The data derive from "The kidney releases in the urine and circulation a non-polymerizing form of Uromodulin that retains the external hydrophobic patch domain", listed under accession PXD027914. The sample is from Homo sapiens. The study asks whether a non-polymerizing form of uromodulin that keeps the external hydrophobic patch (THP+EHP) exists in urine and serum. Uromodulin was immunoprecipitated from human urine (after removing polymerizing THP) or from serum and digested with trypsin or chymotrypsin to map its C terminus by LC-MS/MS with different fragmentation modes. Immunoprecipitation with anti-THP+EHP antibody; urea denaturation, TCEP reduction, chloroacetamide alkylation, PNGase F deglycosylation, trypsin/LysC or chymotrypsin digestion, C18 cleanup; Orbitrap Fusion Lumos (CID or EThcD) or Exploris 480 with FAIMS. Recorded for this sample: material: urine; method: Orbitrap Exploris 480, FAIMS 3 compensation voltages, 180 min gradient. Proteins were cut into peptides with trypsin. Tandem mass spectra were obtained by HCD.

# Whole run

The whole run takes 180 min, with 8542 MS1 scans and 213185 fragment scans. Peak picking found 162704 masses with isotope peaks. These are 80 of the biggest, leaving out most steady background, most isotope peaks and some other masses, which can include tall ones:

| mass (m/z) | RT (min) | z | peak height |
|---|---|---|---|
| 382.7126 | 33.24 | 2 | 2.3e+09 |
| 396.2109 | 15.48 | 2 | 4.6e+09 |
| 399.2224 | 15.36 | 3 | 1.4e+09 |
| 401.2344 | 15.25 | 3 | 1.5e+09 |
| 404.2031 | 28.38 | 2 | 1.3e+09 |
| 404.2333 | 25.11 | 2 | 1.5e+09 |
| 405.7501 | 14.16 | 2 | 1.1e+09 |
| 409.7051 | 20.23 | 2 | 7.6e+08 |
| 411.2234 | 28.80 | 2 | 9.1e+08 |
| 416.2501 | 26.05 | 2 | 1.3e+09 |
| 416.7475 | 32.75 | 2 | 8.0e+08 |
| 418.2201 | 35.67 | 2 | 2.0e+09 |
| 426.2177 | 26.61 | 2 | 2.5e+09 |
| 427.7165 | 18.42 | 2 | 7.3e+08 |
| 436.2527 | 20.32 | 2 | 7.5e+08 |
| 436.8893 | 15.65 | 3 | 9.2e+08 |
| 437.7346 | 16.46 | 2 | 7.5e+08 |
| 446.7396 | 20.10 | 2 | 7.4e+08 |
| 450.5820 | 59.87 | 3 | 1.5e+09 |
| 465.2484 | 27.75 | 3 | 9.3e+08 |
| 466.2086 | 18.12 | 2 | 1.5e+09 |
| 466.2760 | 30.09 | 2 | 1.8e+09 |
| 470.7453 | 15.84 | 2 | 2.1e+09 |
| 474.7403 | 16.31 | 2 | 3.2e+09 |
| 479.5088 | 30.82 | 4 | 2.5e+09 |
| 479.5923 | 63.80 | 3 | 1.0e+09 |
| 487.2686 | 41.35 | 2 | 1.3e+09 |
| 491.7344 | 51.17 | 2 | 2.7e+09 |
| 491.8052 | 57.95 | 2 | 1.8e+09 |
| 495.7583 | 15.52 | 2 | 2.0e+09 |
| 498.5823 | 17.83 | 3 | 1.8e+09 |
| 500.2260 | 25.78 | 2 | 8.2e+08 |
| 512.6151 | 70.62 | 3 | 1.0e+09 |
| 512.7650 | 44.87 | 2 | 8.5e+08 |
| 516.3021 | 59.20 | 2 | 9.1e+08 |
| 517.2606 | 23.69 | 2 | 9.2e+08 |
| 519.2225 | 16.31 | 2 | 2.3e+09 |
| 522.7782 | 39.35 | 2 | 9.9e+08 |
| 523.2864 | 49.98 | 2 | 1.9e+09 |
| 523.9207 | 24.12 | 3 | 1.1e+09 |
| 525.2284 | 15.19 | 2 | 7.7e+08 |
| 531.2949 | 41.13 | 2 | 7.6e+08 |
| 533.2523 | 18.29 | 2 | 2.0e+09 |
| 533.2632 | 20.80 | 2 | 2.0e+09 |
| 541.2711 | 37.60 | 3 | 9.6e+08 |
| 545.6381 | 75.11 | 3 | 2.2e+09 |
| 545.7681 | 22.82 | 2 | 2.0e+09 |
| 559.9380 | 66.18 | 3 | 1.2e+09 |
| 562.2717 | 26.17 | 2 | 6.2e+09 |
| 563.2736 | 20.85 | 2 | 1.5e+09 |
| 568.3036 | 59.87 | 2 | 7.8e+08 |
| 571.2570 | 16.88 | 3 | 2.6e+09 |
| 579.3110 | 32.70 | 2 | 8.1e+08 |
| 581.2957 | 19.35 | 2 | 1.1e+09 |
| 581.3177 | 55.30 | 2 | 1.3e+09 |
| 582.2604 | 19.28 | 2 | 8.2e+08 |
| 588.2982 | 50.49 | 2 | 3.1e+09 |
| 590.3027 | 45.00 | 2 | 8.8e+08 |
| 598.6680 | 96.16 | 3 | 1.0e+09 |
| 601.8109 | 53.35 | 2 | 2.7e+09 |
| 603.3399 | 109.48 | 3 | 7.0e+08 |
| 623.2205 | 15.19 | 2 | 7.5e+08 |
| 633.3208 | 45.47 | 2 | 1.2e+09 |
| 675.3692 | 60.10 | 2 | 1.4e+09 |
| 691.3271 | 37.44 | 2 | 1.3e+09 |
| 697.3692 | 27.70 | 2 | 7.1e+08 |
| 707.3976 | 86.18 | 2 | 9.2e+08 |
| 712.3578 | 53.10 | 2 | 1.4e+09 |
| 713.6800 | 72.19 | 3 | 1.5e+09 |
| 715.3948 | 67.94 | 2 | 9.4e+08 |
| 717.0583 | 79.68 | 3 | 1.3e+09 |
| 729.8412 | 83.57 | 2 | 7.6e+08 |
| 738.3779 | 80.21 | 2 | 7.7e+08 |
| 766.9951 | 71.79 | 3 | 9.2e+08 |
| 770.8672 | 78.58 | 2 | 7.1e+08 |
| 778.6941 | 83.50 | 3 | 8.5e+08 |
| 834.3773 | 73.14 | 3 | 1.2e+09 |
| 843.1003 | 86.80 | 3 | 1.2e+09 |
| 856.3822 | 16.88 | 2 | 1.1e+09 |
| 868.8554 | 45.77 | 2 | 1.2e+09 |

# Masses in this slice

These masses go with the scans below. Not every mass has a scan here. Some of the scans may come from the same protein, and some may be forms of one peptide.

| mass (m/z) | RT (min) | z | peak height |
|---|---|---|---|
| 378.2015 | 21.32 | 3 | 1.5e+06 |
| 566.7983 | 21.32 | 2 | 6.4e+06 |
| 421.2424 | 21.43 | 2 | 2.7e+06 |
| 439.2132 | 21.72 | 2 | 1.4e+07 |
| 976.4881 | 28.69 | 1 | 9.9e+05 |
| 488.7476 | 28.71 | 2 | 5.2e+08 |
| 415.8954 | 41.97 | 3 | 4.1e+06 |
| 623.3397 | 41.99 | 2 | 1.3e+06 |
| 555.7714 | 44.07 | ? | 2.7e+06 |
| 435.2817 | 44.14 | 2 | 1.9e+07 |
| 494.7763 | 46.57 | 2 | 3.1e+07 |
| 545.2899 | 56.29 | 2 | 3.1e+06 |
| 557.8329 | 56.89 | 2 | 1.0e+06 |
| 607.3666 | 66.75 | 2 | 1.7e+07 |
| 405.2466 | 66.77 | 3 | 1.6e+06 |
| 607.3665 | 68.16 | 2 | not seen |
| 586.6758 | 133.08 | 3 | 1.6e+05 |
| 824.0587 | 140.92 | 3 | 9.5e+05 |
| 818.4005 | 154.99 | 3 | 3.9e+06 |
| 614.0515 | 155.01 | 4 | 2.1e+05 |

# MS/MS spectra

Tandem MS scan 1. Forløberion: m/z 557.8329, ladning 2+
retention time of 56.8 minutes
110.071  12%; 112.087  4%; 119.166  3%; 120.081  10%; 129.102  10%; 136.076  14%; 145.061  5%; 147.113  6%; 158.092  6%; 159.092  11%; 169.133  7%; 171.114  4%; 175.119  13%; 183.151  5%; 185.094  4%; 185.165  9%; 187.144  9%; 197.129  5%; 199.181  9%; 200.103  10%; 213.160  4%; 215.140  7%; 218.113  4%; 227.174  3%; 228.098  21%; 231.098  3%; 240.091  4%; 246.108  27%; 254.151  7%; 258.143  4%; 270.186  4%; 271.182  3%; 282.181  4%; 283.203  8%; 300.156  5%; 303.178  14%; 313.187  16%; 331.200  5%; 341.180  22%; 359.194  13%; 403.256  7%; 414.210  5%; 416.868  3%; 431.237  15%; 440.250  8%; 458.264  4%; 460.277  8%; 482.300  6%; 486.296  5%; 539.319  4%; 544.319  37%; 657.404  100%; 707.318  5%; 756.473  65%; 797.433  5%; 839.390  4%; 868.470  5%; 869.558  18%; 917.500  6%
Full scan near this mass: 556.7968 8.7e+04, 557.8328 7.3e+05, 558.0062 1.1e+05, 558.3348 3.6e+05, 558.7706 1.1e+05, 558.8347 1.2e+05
Matched peaks:
175.12	y1 +R
303.18	y3 +GA
431.24	y4 +Q
544.32	y5 +L
657.40	y6 +L
756.47	y7 +V
869.56	y8 +L
145.06	b2 +SG
246.11	b3 +T
359.19	b4 +L
458.26	b5 +V
158.09	y1-NH3
414.21	y4-NH3
228.10	b3-H2O
341.18	b4-H2O
440.25	b5-H2O
218.11	a3
331.20	a4
185.17	int(LV-CO)
187.14	int(TL-CO)
197.13	int(TL-H2O)
199.18	int(LL-CO)
213.16	int(LV)
215.14	int(TL)
227.17	int(LL)
112.09	R-NH3 immonium
Ranked matches:
1. SGTLVLLQGAR (prob. 99%)

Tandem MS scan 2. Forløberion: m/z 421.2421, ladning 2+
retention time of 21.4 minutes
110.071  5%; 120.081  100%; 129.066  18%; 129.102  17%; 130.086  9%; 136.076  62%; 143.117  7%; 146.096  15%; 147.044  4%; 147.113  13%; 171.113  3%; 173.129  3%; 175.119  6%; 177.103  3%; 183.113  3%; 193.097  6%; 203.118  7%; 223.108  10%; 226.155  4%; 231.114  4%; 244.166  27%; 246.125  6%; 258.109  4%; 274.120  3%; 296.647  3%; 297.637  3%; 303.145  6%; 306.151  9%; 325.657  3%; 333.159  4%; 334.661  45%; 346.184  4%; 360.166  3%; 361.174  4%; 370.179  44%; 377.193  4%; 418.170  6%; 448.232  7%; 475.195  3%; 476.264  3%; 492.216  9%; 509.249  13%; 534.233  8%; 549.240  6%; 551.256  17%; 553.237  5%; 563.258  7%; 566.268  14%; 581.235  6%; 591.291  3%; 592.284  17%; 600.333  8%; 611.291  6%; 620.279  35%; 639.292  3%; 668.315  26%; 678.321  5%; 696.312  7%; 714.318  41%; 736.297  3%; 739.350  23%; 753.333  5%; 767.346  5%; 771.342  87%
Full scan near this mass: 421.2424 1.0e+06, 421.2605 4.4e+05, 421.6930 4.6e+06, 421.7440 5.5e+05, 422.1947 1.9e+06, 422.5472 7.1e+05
Matched peaks:
147.11	y1 +K
244.17	y2 +P
600.33	y5 +EQV
129.07	b2 +AG
129.10	y1-H2O
130.09	y1-NH3
226.16	y2-H2O
Ranked matches:
1. AGLEQVPK (prob. 65%)

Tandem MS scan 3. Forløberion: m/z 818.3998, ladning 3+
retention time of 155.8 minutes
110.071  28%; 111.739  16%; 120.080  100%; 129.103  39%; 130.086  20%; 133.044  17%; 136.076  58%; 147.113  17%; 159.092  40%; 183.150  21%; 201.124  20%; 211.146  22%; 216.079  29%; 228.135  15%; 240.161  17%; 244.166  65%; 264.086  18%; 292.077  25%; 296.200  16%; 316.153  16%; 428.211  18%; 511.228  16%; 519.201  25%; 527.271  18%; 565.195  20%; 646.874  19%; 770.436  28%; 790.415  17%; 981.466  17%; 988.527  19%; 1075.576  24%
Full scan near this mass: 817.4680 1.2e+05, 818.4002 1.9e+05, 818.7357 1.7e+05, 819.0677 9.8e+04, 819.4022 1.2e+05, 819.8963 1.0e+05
Matched peaks:
147.11	y1 +K
244.17	y2 +P
770.44	y7
988.53	y9 +FA
1075.58	y10 +S
292.08	b2 +C(cam)M
565.20	b4 +WS
129.10	y1-H2O
130.09	y1-NH3
133.04	a1
264.09	a2
201.12	int(SL)
228.14	int(LN)
428.21	int(GLEQ)
120.08	F immonium
159.09	W immonium
Ranked matches:
1. C(cam)MWSSALNSLN(deam)LSFAGLEQVPK (prob. 45%)
2. C(cam)MWSSALN(deam)SLNLSFAGLEQVPK (prob. 40%)

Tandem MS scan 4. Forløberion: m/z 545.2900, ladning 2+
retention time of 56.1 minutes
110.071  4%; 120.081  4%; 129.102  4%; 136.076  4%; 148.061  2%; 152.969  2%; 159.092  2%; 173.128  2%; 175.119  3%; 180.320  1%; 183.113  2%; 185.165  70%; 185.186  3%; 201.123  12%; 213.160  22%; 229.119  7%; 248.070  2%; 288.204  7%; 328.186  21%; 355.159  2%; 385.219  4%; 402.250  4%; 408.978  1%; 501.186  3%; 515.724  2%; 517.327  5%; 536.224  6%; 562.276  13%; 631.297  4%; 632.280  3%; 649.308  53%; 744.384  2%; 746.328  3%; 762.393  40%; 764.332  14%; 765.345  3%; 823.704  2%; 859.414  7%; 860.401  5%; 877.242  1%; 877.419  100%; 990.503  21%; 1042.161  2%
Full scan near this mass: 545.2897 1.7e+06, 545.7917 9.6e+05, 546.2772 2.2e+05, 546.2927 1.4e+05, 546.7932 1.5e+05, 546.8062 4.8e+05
Matched peaks:
288.20	y2 +RL
402.25	y3 +N
562.28	y4 +C(cam)
649.31	y5 +S
762.39	y6 +L
877.42	y7 +D
990.50	y8 +L
213.16	b2 +VL
328.19	b3 +D
385.22	y3-NH3
631.30	y5-H2O
632.28	y5-NH3
744.38	y6-H2O
859.41	y7-H2O
185.17	a2
173.13	int(LS-CO)
183.11	int(LS-H2O)
201.12	int(LS)
229.12	int(LD)
248.07	int(SC(cam))
Ranked matches:
1. VLDLSC(cam)NRL (prob. 99%)

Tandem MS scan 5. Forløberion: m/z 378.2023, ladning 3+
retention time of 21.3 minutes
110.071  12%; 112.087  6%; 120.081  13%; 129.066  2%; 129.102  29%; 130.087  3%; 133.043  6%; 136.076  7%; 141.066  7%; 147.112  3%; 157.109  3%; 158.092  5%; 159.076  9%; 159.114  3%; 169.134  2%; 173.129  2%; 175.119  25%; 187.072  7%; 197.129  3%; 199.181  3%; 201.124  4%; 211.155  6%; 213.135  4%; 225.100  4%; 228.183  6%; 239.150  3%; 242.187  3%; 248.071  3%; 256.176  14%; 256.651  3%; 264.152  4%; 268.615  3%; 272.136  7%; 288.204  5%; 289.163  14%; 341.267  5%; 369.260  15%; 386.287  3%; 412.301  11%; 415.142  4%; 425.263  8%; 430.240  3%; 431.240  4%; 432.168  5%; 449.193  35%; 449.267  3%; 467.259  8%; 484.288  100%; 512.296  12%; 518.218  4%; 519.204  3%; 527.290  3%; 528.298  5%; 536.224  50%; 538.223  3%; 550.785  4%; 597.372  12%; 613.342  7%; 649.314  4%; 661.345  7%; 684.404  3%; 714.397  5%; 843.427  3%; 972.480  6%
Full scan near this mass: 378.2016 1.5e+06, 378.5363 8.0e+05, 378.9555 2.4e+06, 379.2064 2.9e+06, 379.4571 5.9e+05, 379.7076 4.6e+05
Matched peaks:
175.12	y1 +R
289.16	y2 +N
449.19	y3 +C(cam)
225.10	y3²⁺
536.22	y4 +S
268.62	y4²⁺
649.31	y5 +L
256.18	b2 +RV
369.26	b3 +L
484.29	b4 +D
597.37	b5 +L
684.40	b6 +S
157.11	y1-H2O
158.09	y1-NH3
272.14	y2-NH3
432.17	y3-NH3
518.22	y4-H2O
239.15	b2-NH3
120.08	b2-NH3²⁺
467.26	b4-NH3
228.18	a2
341.27	a3
173.13	int(LS-CO)
201.12	int(LS)
248.07	int(SC(cam))
112.09	R-NH3 immonium
133.04	C(cam) immonium
Ranked matches:
1. RVLDLSC(cam)NR (prob. 99%)

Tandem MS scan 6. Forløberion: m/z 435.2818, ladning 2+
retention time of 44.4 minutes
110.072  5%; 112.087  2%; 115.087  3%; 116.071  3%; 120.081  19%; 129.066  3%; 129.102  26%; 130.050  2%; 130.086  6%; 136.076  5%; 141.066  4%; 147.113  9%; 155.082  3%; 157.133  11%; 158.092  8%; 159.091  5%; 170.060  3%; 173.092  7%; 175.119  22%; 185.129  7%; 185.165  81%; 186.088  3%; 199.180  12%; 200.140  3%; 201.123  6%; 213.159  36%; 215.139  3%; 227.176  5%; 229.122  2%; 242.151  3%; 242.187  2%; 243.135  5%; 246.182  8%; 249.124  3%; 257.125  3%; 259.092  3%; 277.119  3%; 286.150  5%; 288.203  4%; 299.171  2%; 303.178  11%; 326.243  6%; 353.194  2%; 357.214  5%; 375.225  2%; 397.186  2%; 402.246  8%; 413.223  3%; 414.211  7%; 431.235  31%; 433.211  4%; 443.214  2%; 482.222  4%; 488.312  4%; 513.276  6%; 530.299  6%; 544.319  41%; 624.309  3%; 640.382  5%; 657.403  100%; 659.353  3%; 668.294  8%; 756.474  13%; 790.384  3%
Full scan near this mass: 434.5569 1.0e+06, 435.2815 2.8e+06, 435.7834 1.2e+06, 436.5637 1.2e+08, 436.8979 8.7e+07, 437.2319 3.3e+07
Compared with scan 1, the neutral mass is about 245.10 Da lighter. Recurring here: scan 1's y1, y3, y4, y5, y6 and y7. Shifted by that mass: that scan's b5 to 213.16 (b2 here).
Matched peaks:
175.12	y1 +R
303.18	y3 +GA
431.24	y4 +Q
544.32	y5 +L
657.40	y6 +L
756.47	y7 +V
213.16	b2 +LV
326.24	b3 +L
158.09	y1-NH3
286.15	y3-NH3
413.22	y4-H2O
414.21	y4-NH3
640.38	y6-NH3
185.17	a2
129.07	int(GA)
186.09	int(QG)
199.18	int(LL-CO)
227.18	int(LL)
242.15	int(LQ)
257.13	int(QGA)
299.17	int(LQG)
112.09	R-NH3 immonium
Ranked matches:
1. LVLLQGAR (prob. 99%)

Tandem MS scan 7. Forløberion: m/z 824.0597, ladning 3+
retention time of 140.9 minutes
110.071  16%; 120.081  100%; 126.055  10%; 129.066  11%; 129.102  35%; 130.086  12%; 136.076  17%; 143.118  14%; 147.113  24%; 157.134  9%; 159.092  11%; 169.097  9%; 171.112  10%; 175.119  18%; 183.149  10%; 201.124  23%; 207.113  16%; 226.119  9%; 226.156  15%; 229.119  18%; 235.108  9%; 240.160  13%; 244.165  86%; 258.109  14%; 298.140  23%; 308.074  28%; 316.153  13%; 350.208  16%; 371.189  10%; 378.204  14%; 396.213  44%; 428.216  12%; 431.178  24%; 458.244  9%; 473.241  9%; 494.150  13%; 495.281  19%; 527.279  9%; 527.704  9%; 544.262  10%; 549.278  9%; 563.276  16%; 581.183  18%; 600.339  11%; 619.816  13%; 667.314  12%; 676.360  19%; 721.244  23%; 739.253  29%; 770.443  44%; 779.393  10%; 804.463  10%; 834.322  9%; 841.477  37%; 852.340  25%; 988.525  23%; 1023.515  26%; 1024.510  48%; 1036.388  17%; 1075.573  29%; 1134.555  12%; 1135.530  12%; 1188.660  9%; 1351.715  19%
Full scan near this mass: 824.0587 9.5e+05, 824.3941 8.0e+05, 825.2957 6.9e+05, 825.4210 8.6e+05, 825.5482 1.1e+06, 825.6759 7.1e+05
Matched peaks:
147.11	y1 +K
244.17	y2 +P
600.34	y5 +EQV
770.44	y7 +GL
841.48	y8 +A
1075.57	y10 +SF
1188.66	y11 +L
308.07	b2 +C(cam)M(ox)
494.15	b3 +W
581.18	b4 +S
739.25	b6 +SA
852.34	b7 +L
129.10	y1-H2O
130.09	y1-NH3
226.16	y2-H2O
721.24	b6-H2O
834.32	b7-H2O
1036.39	b9-H2O
129.07	int(AG)
143.12	int(GL-CO)
171.11	int(GL)
201.12	int(SL)
207.11	int(SF-CO)
229.12	int(LN(deam))
235.11	int(SF)
258.11	int(EQ)
371.19	int(LEQ)
428.22	int(GLEQ)
431.18	int(N(deam)SLN(deam))
120.08	F immonium
159.09	W immonium
Ranked matches:
1. C(cam)M(ox)WSSALN(deam)SLN(deam)LSFAGLEQVPK (prob. 90%)

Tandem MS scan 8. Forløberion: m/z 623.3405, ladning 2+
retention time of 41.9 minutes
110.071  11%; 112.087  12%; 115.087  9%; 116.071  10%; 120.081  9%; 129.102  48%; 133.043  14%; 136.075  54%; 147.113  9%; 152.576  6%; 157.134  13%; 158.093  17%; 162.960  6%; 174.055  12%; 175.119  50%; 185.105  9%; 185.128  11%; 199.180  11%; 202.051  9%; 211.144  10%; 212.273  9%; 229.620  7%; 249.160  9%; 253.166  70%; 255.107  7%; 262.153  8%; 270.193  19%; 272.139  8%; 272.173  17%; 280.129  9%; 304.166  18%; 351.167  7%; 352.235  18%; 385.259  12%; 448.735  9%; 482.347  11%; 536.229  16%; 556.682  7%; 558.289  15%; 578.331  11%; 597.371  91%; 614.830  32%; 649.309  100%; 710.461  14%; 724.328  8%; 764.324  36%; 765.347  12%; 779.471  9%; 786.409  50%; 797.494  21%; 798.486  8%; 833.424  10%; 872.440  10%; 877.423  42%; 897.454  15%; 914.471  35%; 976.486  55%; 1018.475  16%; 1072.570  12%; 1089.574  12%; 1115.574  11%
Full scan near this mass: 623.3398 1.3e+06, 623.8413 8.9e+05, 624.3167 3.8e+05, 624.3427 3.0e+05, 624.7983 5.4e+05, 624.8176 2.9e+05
Against scan 5, the neutral mass is about 113.08 Da heavier. The peaks in common include scan 5's y1, y4 and y5. Moved by the same mass: scan 5's b3 to 482.35 (b4 here), b4 to 597.37 (b5 here), b5 to 710.46 (b6 here), b6 to 797.49 (b7 here).
Matched peaks:
175.12	y1 +R
536.23	y4 +SC(cam)N
649.31	y5 +L
764.32	y6 +D
877.42	y7 +L
976.49	y8 +V
270.19	b2 +LR
482.35	b4 +VL
597.37	b5 +D
710.46	b6 +L
797.49	b7 +S
158.09	y1-NH3
272.14	y2-NH3
1115.57	y9-NH3
558.29	y9-NH3²⁺
253.17	b2-NH3
352.24	b3-NH3
779.47	b7-H2O
614.83	prec-NH3²⁺
112.09	R-NH3 immonium
133.04	C(cam) immonium
Ranked matches:
1. LRVLDLSC(cam)NR (prob. 99%)

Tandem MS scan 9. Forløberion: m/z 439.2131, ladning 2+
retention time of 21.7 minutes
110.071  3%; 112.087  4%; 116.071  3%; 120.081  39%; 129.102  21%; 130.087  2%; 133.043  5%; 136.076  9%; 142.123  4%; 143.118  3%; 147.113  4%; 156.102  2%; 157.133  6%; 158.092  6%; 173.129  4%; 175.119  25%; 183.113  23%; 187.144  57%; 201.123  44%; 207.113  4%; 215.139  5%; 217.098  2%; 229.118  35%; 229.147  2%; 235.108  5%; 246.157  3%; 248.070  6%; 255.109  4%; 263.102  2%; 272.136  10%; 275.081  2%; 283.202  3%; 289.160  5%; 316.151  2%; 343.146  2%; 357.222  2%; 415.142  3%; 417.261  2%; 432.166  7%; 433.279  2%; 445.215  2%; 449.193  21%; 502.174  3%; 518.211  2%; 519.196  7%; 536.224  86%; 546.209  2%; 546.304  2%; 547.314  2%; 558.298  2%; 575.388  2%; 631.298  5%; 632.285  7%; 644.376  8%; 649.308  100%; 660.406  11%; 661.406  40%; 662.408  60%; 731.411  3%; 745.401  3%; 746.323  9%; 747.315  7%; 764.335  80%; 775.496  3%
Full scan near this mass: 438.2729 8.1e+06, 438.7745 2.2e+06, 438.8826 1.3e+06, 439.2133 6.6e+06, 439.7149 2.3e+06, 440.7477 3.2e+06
Relative to scan 5, this peptide measures about 255.17 Da lighter. Recurring here: that scan's y1, y2, y3, y4 and y5. Shifted by that mass: scan 5's b4 to 229.12 (b2 here).
Matched peaks:
175.12	y1 +R
289.16	y2 +N
449.19	y3 +C(cam)
536.22	y4 +S
649.31	y5 +L
764.34	y6 +D
229.12	b2 +LD
158.09	y1-NH3
272.14	y2-NH3
432.17	y3-NH3
518.21	y4-H2O
519.20	y4-NH3
631.30	y5-H2O
632.29	y5-NH3
316.15	y5-H2O²⁺
746.32	y6-H2O
747.32	y6-NH3
201.12	a2
248.07	int(SC(cam))
275.08	int(C(cam)N)
112.09	R-NH3 immonium
133.04	C(cam) immonium
Ranked matches:
1. LDLSC(cam)NR (prob. 99%)

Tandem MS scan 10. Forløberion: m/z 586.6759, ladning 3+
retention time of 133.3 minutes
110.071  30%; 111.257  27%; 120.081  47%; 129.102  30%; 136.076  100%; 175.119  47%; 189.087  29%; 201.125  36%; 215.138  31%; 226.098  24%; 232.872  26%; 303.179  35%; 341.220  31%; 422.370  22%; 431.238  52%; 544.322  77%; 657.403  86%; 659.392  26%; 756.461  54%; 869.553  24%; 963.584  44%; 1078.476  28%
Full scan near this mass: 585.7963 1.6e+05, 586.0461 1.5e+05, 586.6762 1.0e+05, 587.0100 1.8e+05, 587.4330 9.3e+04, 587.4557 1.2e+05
Against scan 1, the neutral mass is about 643.35 Da heavier. Shared peaks include scan 1's y1, y3, y4, y5, y6, y7 and y8.
Matched peaks:
175.12	y1 +R
303.18	y3 +GA
431.24	y4 +Q
544.32	y5 +L
657.40	y6 +L
756.46	y7 +V
869.55	y8 +L
189.09	b2 +ST
201.13	int(LS)
215.14	int(TL)
Ranked matches:
1. STLSVGVSGTLVLLQGAR (prob. 90%)

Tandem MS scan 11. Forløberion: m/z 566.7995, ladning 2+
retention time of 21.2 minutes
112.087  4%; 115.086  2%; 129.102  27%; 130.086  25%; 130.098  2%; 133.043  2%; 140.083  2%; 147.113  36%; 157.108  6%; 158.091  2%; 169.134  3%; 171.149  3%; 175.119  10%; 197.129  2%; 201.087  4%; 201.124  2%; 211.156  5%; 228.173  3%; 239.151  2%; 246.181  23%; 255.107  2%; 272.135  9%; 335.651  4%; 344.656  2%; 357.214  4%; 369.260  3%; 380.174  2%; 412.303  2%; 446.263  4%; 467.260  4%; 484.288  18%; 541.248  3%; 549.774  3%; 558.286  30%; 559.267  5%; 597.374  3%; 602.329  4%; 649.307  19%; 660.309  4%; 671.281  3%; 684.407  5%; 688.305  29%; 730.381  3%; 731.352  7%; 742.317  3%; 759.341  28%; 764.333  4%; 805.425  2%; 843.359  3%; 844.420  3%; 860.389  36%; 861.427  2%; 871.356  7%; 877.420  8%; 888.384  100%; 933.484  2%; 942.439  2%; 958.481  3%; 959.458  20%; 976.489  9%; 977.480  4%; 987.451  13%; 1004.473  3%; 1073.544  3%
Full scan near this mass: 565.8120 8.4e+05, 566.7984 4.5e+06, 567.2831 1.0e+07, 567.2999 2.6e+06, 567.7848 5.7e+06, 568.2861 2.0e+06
The same neutral mass as scan 5, at another charge and at about the same time. Recurring here: scan 5's b3, b4, b5, b6, y1 and y5.
Matched peaks:
175.12	y1 +R
649.31	y5
764.33	y6 +D
877.42	y7 +L
976.49	y8 +V
369.26	b3 +RVL
484.29	b4 +D
597.37	b5 +L
684.41	b6 +S
958.48	b8 +C(cam)N
157.11	y1-H2O
158.09	y1-NH3
272.14	y2-NH3
860.39	y7-NH3
959.46	y8-NH3
239.15	b2-NH3
467.26	b4-NH3
558.29	prec-NH3²⁺
112.09	R-NH3 immonium
133.04	C(cam) immonium
Ranked matches:
1. RVLDLSC(cam)NR (prob. 99%)

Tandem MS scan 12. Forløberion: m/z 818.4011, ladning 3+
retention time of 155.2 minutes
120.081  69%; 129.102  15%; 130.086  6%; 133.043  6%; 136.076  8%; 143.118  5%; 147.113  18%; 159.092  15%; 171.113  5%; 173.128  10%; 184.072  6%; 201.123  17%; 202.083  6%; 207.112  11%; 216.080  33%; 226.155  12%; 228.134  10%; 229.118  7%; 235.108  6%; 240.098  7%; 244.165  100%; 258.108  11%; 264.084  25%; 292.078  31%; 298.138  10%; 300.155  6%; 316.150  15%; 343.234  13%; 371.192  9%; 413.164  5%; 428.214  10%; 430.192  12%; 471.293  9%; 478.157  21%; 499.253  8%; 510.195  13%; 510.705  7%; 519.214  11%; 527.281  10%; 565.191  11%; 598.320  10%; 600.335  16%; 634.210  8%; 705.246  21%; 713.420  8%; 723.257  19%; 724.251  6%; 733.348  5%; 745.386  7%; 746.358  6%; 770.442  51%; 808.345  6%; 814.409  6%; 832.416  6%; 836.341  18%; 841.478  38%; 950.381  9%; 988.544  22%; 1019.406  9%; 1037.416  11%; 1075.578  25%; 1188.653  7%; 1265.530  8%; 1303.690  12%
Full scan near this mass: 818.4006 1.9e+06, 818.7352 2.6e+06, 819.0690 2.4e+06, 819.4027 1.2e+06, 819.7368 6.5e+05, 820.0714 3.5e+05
Against scan 7, the neutral mass is about 16.98 Da lighter. The peaks in common include scan 7's y1, y2, y5, y7, y8, y10 and y11.
Matched peaks:
147.11	y1 +K
244.17	y2 +P
343.23	y3 +V
471.29	y4 +Q
600.34	y5 +E
713.42	y6 +L
770.44	y7 +G
841.48	y8 +A
988.54	y9 +F
1075.58	y10 +S
1188.65	y11 +L
1303.69	y12 +N(deam)
292.08	b2 +C(cam)M
478.16	b3 +W
565.19	b4 +S
723.26	b6 +SA
836.34	b7 +L
950.38	b8 +N
1037.42	b9 +S
1265.53	b11 +LN(deam)
129.10	y1-H2O
130.09	y1-NH3
226.16	y2-H2O
634.21	b5-H2O
705.25	b6-H2O
1019.41	b9-H2O
133.04	a1
264.08	a2
808.35	a7
143.12	int(GL-CO)
171.11	int(GL)
173.13	int(SL-CO)
184.07	int(NS-H2O)
201.12	int(SL)
202.08	int(NS)
207.11	int(SF-CO)
228.13	int(LN)
229.12	int(LN(deam))
235.11	int(SF)
240.10	int(EQ-H2O)
258.11	int(EQ)
298.14	int(SLN(deam)-H2O)
300.16	int(GLE)
316.15	int(SLN(deam))
371.19	int(LEQ)
428.21	int(GLEQ)
430.19	int(NSLN(deam))
120.08	F immonium
159.09	W immonium
Ranked matches:
1. C(cam)MWSSALNSLN(deam)LSFAGLEQVPK (prob. 90%)

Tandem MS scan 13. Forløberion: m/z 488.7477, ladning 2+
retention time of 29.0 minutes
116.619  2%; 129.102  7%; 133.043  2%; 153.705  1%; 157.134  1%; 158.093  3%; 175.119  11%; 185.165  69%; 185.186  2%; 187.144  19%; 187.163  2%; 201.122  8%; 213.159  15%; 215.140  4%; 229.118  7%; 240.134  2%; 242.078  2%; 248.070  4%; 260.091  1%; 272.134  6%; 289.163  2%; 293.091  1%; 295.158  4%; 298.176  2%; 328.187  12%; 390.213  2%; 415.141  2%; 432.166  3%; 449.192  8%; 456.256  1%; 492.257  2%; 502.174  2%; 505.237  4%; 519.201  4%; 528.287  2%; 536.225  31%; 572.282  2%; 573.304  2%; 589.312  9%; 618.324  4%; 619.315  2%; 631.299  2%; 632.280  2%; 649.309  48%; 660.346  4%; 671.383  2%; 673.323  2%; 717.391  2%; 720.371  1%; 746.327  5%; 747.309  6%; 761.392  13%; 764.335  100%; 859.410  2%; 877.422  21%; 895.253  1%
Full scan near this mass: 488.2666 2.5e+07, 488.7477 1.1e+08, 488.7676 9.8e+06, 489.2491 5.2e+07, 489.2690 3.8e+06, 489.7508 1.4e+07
Against scan 9, this peptide measures about 99.07 Da heavier. Shared peaks include that scan's y1, y2, y3, y4, y5 and y6. Moved by the same mass: scan 9's b2 to 328.19 (b3 here).
Matched peaks:
175.12	y1 +R
289.16	y2 +N
449.19	y3 +C(cam)
536.23	y4 +S
649.31	y5 +L
764.34	y6 +D
877.42	y7 +L
213.16	b2 +VL
328.19	b3 +D
158.09	y1-NH3
272.13	y2-NH3
432.17	y3-NH3
519.20	y4-NH3
631.30	y5-H2O
632.28	y5-NH3
746.33	y6-H2O
747.31	y6-NH3
859.41	y7-H2O
185.17	a2
201.12	int(LS)
229.12	int(LD)
248.07	int(SC(cam))
133.04	C(cam) immonium
Ranked matches:
1. VLDLSC(cam)NR (prob. 99%)

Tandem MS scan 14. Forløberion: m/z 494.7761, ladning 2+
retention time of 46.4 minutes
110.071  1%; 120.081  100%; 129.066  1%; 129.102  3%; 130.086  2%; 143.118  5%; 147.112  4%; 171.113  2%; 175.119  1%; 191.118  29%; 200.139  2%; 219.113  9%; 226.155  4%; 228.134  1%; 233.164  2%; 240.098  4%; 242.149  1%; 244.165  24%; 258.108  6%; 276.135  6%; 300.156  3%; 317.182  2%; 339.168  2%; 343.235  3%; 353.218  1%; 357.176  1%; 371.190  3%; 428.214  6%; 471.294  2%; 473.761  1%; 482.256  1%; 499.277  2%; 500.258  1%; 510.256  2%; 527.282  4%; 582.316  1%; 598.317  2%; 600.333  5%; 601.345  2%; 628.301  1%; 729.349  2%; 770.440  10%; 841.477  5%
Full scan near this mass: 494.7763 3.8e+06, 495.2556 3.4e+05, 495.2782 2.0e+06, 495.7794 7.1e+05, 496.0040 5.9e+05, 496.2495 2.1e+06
Relative to scan 12, the neutral mass is about 1464.64 Da lighter. The peaks in common include that scan's y1, y2, y3, y4, y5, y7 and y8.
Matched peaks:
147.11	y1 +K
244.17	y2 +P
343.24	y3 +V
471.29	y4 +Q
600.33	y5 +E
770.44	y7 +GL
841.48	y8 +A
219.11	b2 +FA
276.14	b3 +G
129.10	y1-H2O
130.09	y1-NH3
226.16	y2-H2O
628.30	b6-H2O
191.12	a2
129.07	int(AG)
143.12	int(GL-CO)
171.11	int(GL)
200.14	int(QV-CO)
228.13	int(QV)
240.10	int(EQ-H2O)
242.15	int(AGL)
258.11	int(EQ)
300.16	int(GLE)
339.17	int(EQV-H2O)
357.18	int(EQV)
371.19	int(LEQ)
428.21	int(GLEQ)
120.08	F immonium
Ranked matches:
1. FAGLEQVPK (prob. 99%)

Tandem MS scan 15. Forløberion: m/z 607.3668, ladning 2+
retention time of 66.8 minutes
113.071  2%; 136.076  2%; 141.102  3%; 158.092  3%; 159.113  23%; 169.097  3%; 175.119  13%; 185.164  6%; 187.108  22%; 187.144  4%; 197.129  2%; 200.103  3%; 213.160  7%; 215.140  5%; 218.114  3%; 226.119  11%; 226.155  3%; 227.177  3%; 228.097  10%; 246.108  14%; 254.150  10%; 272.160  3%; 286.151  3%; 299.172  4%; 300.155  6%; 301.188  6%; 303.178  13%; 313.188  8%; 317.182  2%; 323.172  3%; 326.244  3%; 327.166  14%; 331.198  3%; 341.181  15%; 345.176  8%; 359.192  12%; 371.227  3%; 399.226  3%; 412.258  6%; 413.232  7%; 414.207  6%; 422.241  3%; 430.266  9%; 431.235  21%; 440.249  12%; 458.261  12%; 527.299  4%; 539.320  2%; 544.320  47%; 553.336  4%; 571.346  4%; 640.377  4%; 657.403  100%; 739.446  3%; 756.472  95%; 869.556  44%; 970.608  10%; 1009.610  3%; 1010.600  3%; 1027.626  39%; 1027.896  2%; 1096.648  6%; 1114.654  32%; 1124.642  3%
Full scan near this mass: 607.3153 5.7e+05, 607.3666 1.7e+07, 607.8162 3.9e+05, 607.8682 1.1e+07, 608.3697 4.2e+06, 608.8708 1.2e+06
Relative to scan 1, this peptide measures about 99.07 Da heavier. Shared peaks include scan 1's y1, y3, y4, y5, y6, y7 and y8. Shifted by that mass: that scan's b3 to 345.18 (b4 here), b4 to 458.26 (b5 here).
Matched peaks:
175.12	y1 +R
303.18	y3 +GA
431.24	y4 +Q
544.32	y5 +L
657.40	y6 +L
756.47	y7 +V
869.56	y8 +L
970.61	y9 +T
1027.63	y10 +G
1114.65	y11 +S
187.11	b2 +VS
345.18	b4 +GT
458.26	b5 +L
158.09	y1-NH3
286.15	y3-NH3
414.21	y4-NH3
640.38	y6-NH3
739.45	y7-NH3
1009.61	y10-H2O
1010.60	y10-NH3
1096.65	y11-H2O
169.10	b2-H2O
226.12	b3-H2O
327.17	b4-H2O
440.25	b5-H2O
539.32	b6-H2O
159.11	a2
317.18	a4
430.27	a5
185.16	int(LV-CO)
187.14	int(TL-CO)
197.13	int(TL-H2O)
213.16	int(LV)
215.14	int(TL)
227.18	int(LL)
228.10	int(SGT-H2O)
246.11	int(SGT)
254.15	int(GTL-H2O)
272.16	int(GTL)
299.17	int(LQG)
326.24	int(LVL)
359.19	int(SGTL)
371.23	int(GTLV)
412.26	int(LLQG)
Ranked matches:
1. VSGTLVLLQGAR (prob. 99%)

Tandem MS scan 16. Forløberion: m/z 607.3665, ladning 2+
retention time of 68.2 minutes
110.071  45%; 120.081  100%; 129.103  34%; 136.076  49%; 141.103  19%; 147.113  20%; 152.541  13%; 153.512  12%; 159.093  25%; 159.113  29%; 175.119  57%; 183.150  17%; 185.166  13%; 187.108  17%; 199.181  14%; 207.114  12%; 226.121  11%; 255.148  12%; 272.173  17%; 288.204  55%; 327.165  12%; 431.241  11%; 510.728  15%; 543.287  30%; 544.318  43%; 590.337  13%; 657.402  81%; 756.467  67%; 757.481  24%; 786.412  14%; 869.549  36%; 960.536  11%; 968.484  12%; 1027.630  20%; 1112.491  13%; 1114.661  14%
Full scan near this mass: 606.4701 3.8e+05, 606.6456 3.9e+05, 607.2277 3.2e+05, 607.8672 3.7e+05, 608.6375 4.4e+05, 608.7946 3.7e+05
The same precursor as scan 15. Shared peaks include scan 15's y1, y4, y5, y6, y7, y8, y10 and y11.
Matched peaks:
175.12	y1 +R
431.24	y4 +QGA
544.32	y5 +L
657.40	y6 +L
756.47	y7 +V
869.55	y8 +L
1027.63	y10 +GT
1114.66	y11 +S
187.11	b2 +VS
226.12	b3-H2O
327.17	b4-H2O
159.11	a2
Ranked matches:
1. VSGTLVLLQGAR (prob. 99%)

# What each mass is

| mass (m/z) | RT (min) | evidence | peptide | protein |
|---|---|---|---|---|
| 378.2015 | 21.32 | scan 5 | RVLDLSC(cam)NR | CD14 |
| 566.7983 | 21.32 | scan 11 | RVLDLSC(cam)NR | CD14 |
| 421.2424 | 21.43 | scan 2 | AGLEQVPK (uncertain) | CD14, if the peptide is right |
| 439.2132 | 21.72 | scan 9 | LDLSC(cam)NR | CD14 |
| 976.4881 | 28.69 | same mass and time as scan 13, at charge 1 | VLDLSC(cam)NR | CD14 |
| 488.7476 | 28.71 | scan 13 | VLDLSC(cam)NR | CD14 |
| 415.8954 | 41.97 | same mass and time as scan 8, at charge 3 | LRVLDLSC(cam)NR | CD14 |
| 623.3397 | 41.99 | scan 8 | LRVLDLSC(cam)NR | CD14 |
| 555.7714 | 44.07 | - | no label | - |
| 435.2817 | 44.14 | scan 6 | LVLLQGAR | CD14 |
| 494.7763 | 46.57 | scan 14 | FAGLEQVPK | CD14 |
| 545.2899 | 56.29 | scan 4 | VLDLSC(cam)NRL | CD14 |
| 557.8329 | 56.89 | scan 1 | SGTLVLLQGAR | CD14 |
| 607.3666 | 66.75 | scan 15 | VSGTLVLLQGAR | CD14 |
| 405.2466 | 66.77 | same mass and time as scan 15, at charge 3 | VSGTLVLLQGAR | CD14 |
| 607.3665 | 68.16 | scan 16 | VSGTLVLLQGAR | CD14 |
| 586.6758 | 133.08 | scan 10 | STLSVGVSGTLVLLQGAR | CD14 |
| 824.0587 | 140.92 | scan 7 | C(cam)M(ox)WSSALN(deam)SLN(deam)LSFAGLEQVPK | CD14 |
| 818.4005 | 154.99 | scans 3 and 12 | C(cam)MWSSALNSLN(deam)LSFAGLEQVPK | CD14 |
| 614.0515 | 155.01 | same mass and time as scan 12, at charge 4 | C(cam)MWSSALNSLN(deam)LSFAGLEQVPK | CD14 |

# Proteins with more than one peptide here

- Scans 1, 3, 4, 5, 6, 7, 8, 9, 10, 11, 12, 13, 14, 15 and 16: 11 peptides of Monocyte differentiation antigen CD14 (CD14, P08571). These scans cover residues 272-293, 299-309 and 355-372 of its 375 residues. Scan 2 may belong here too.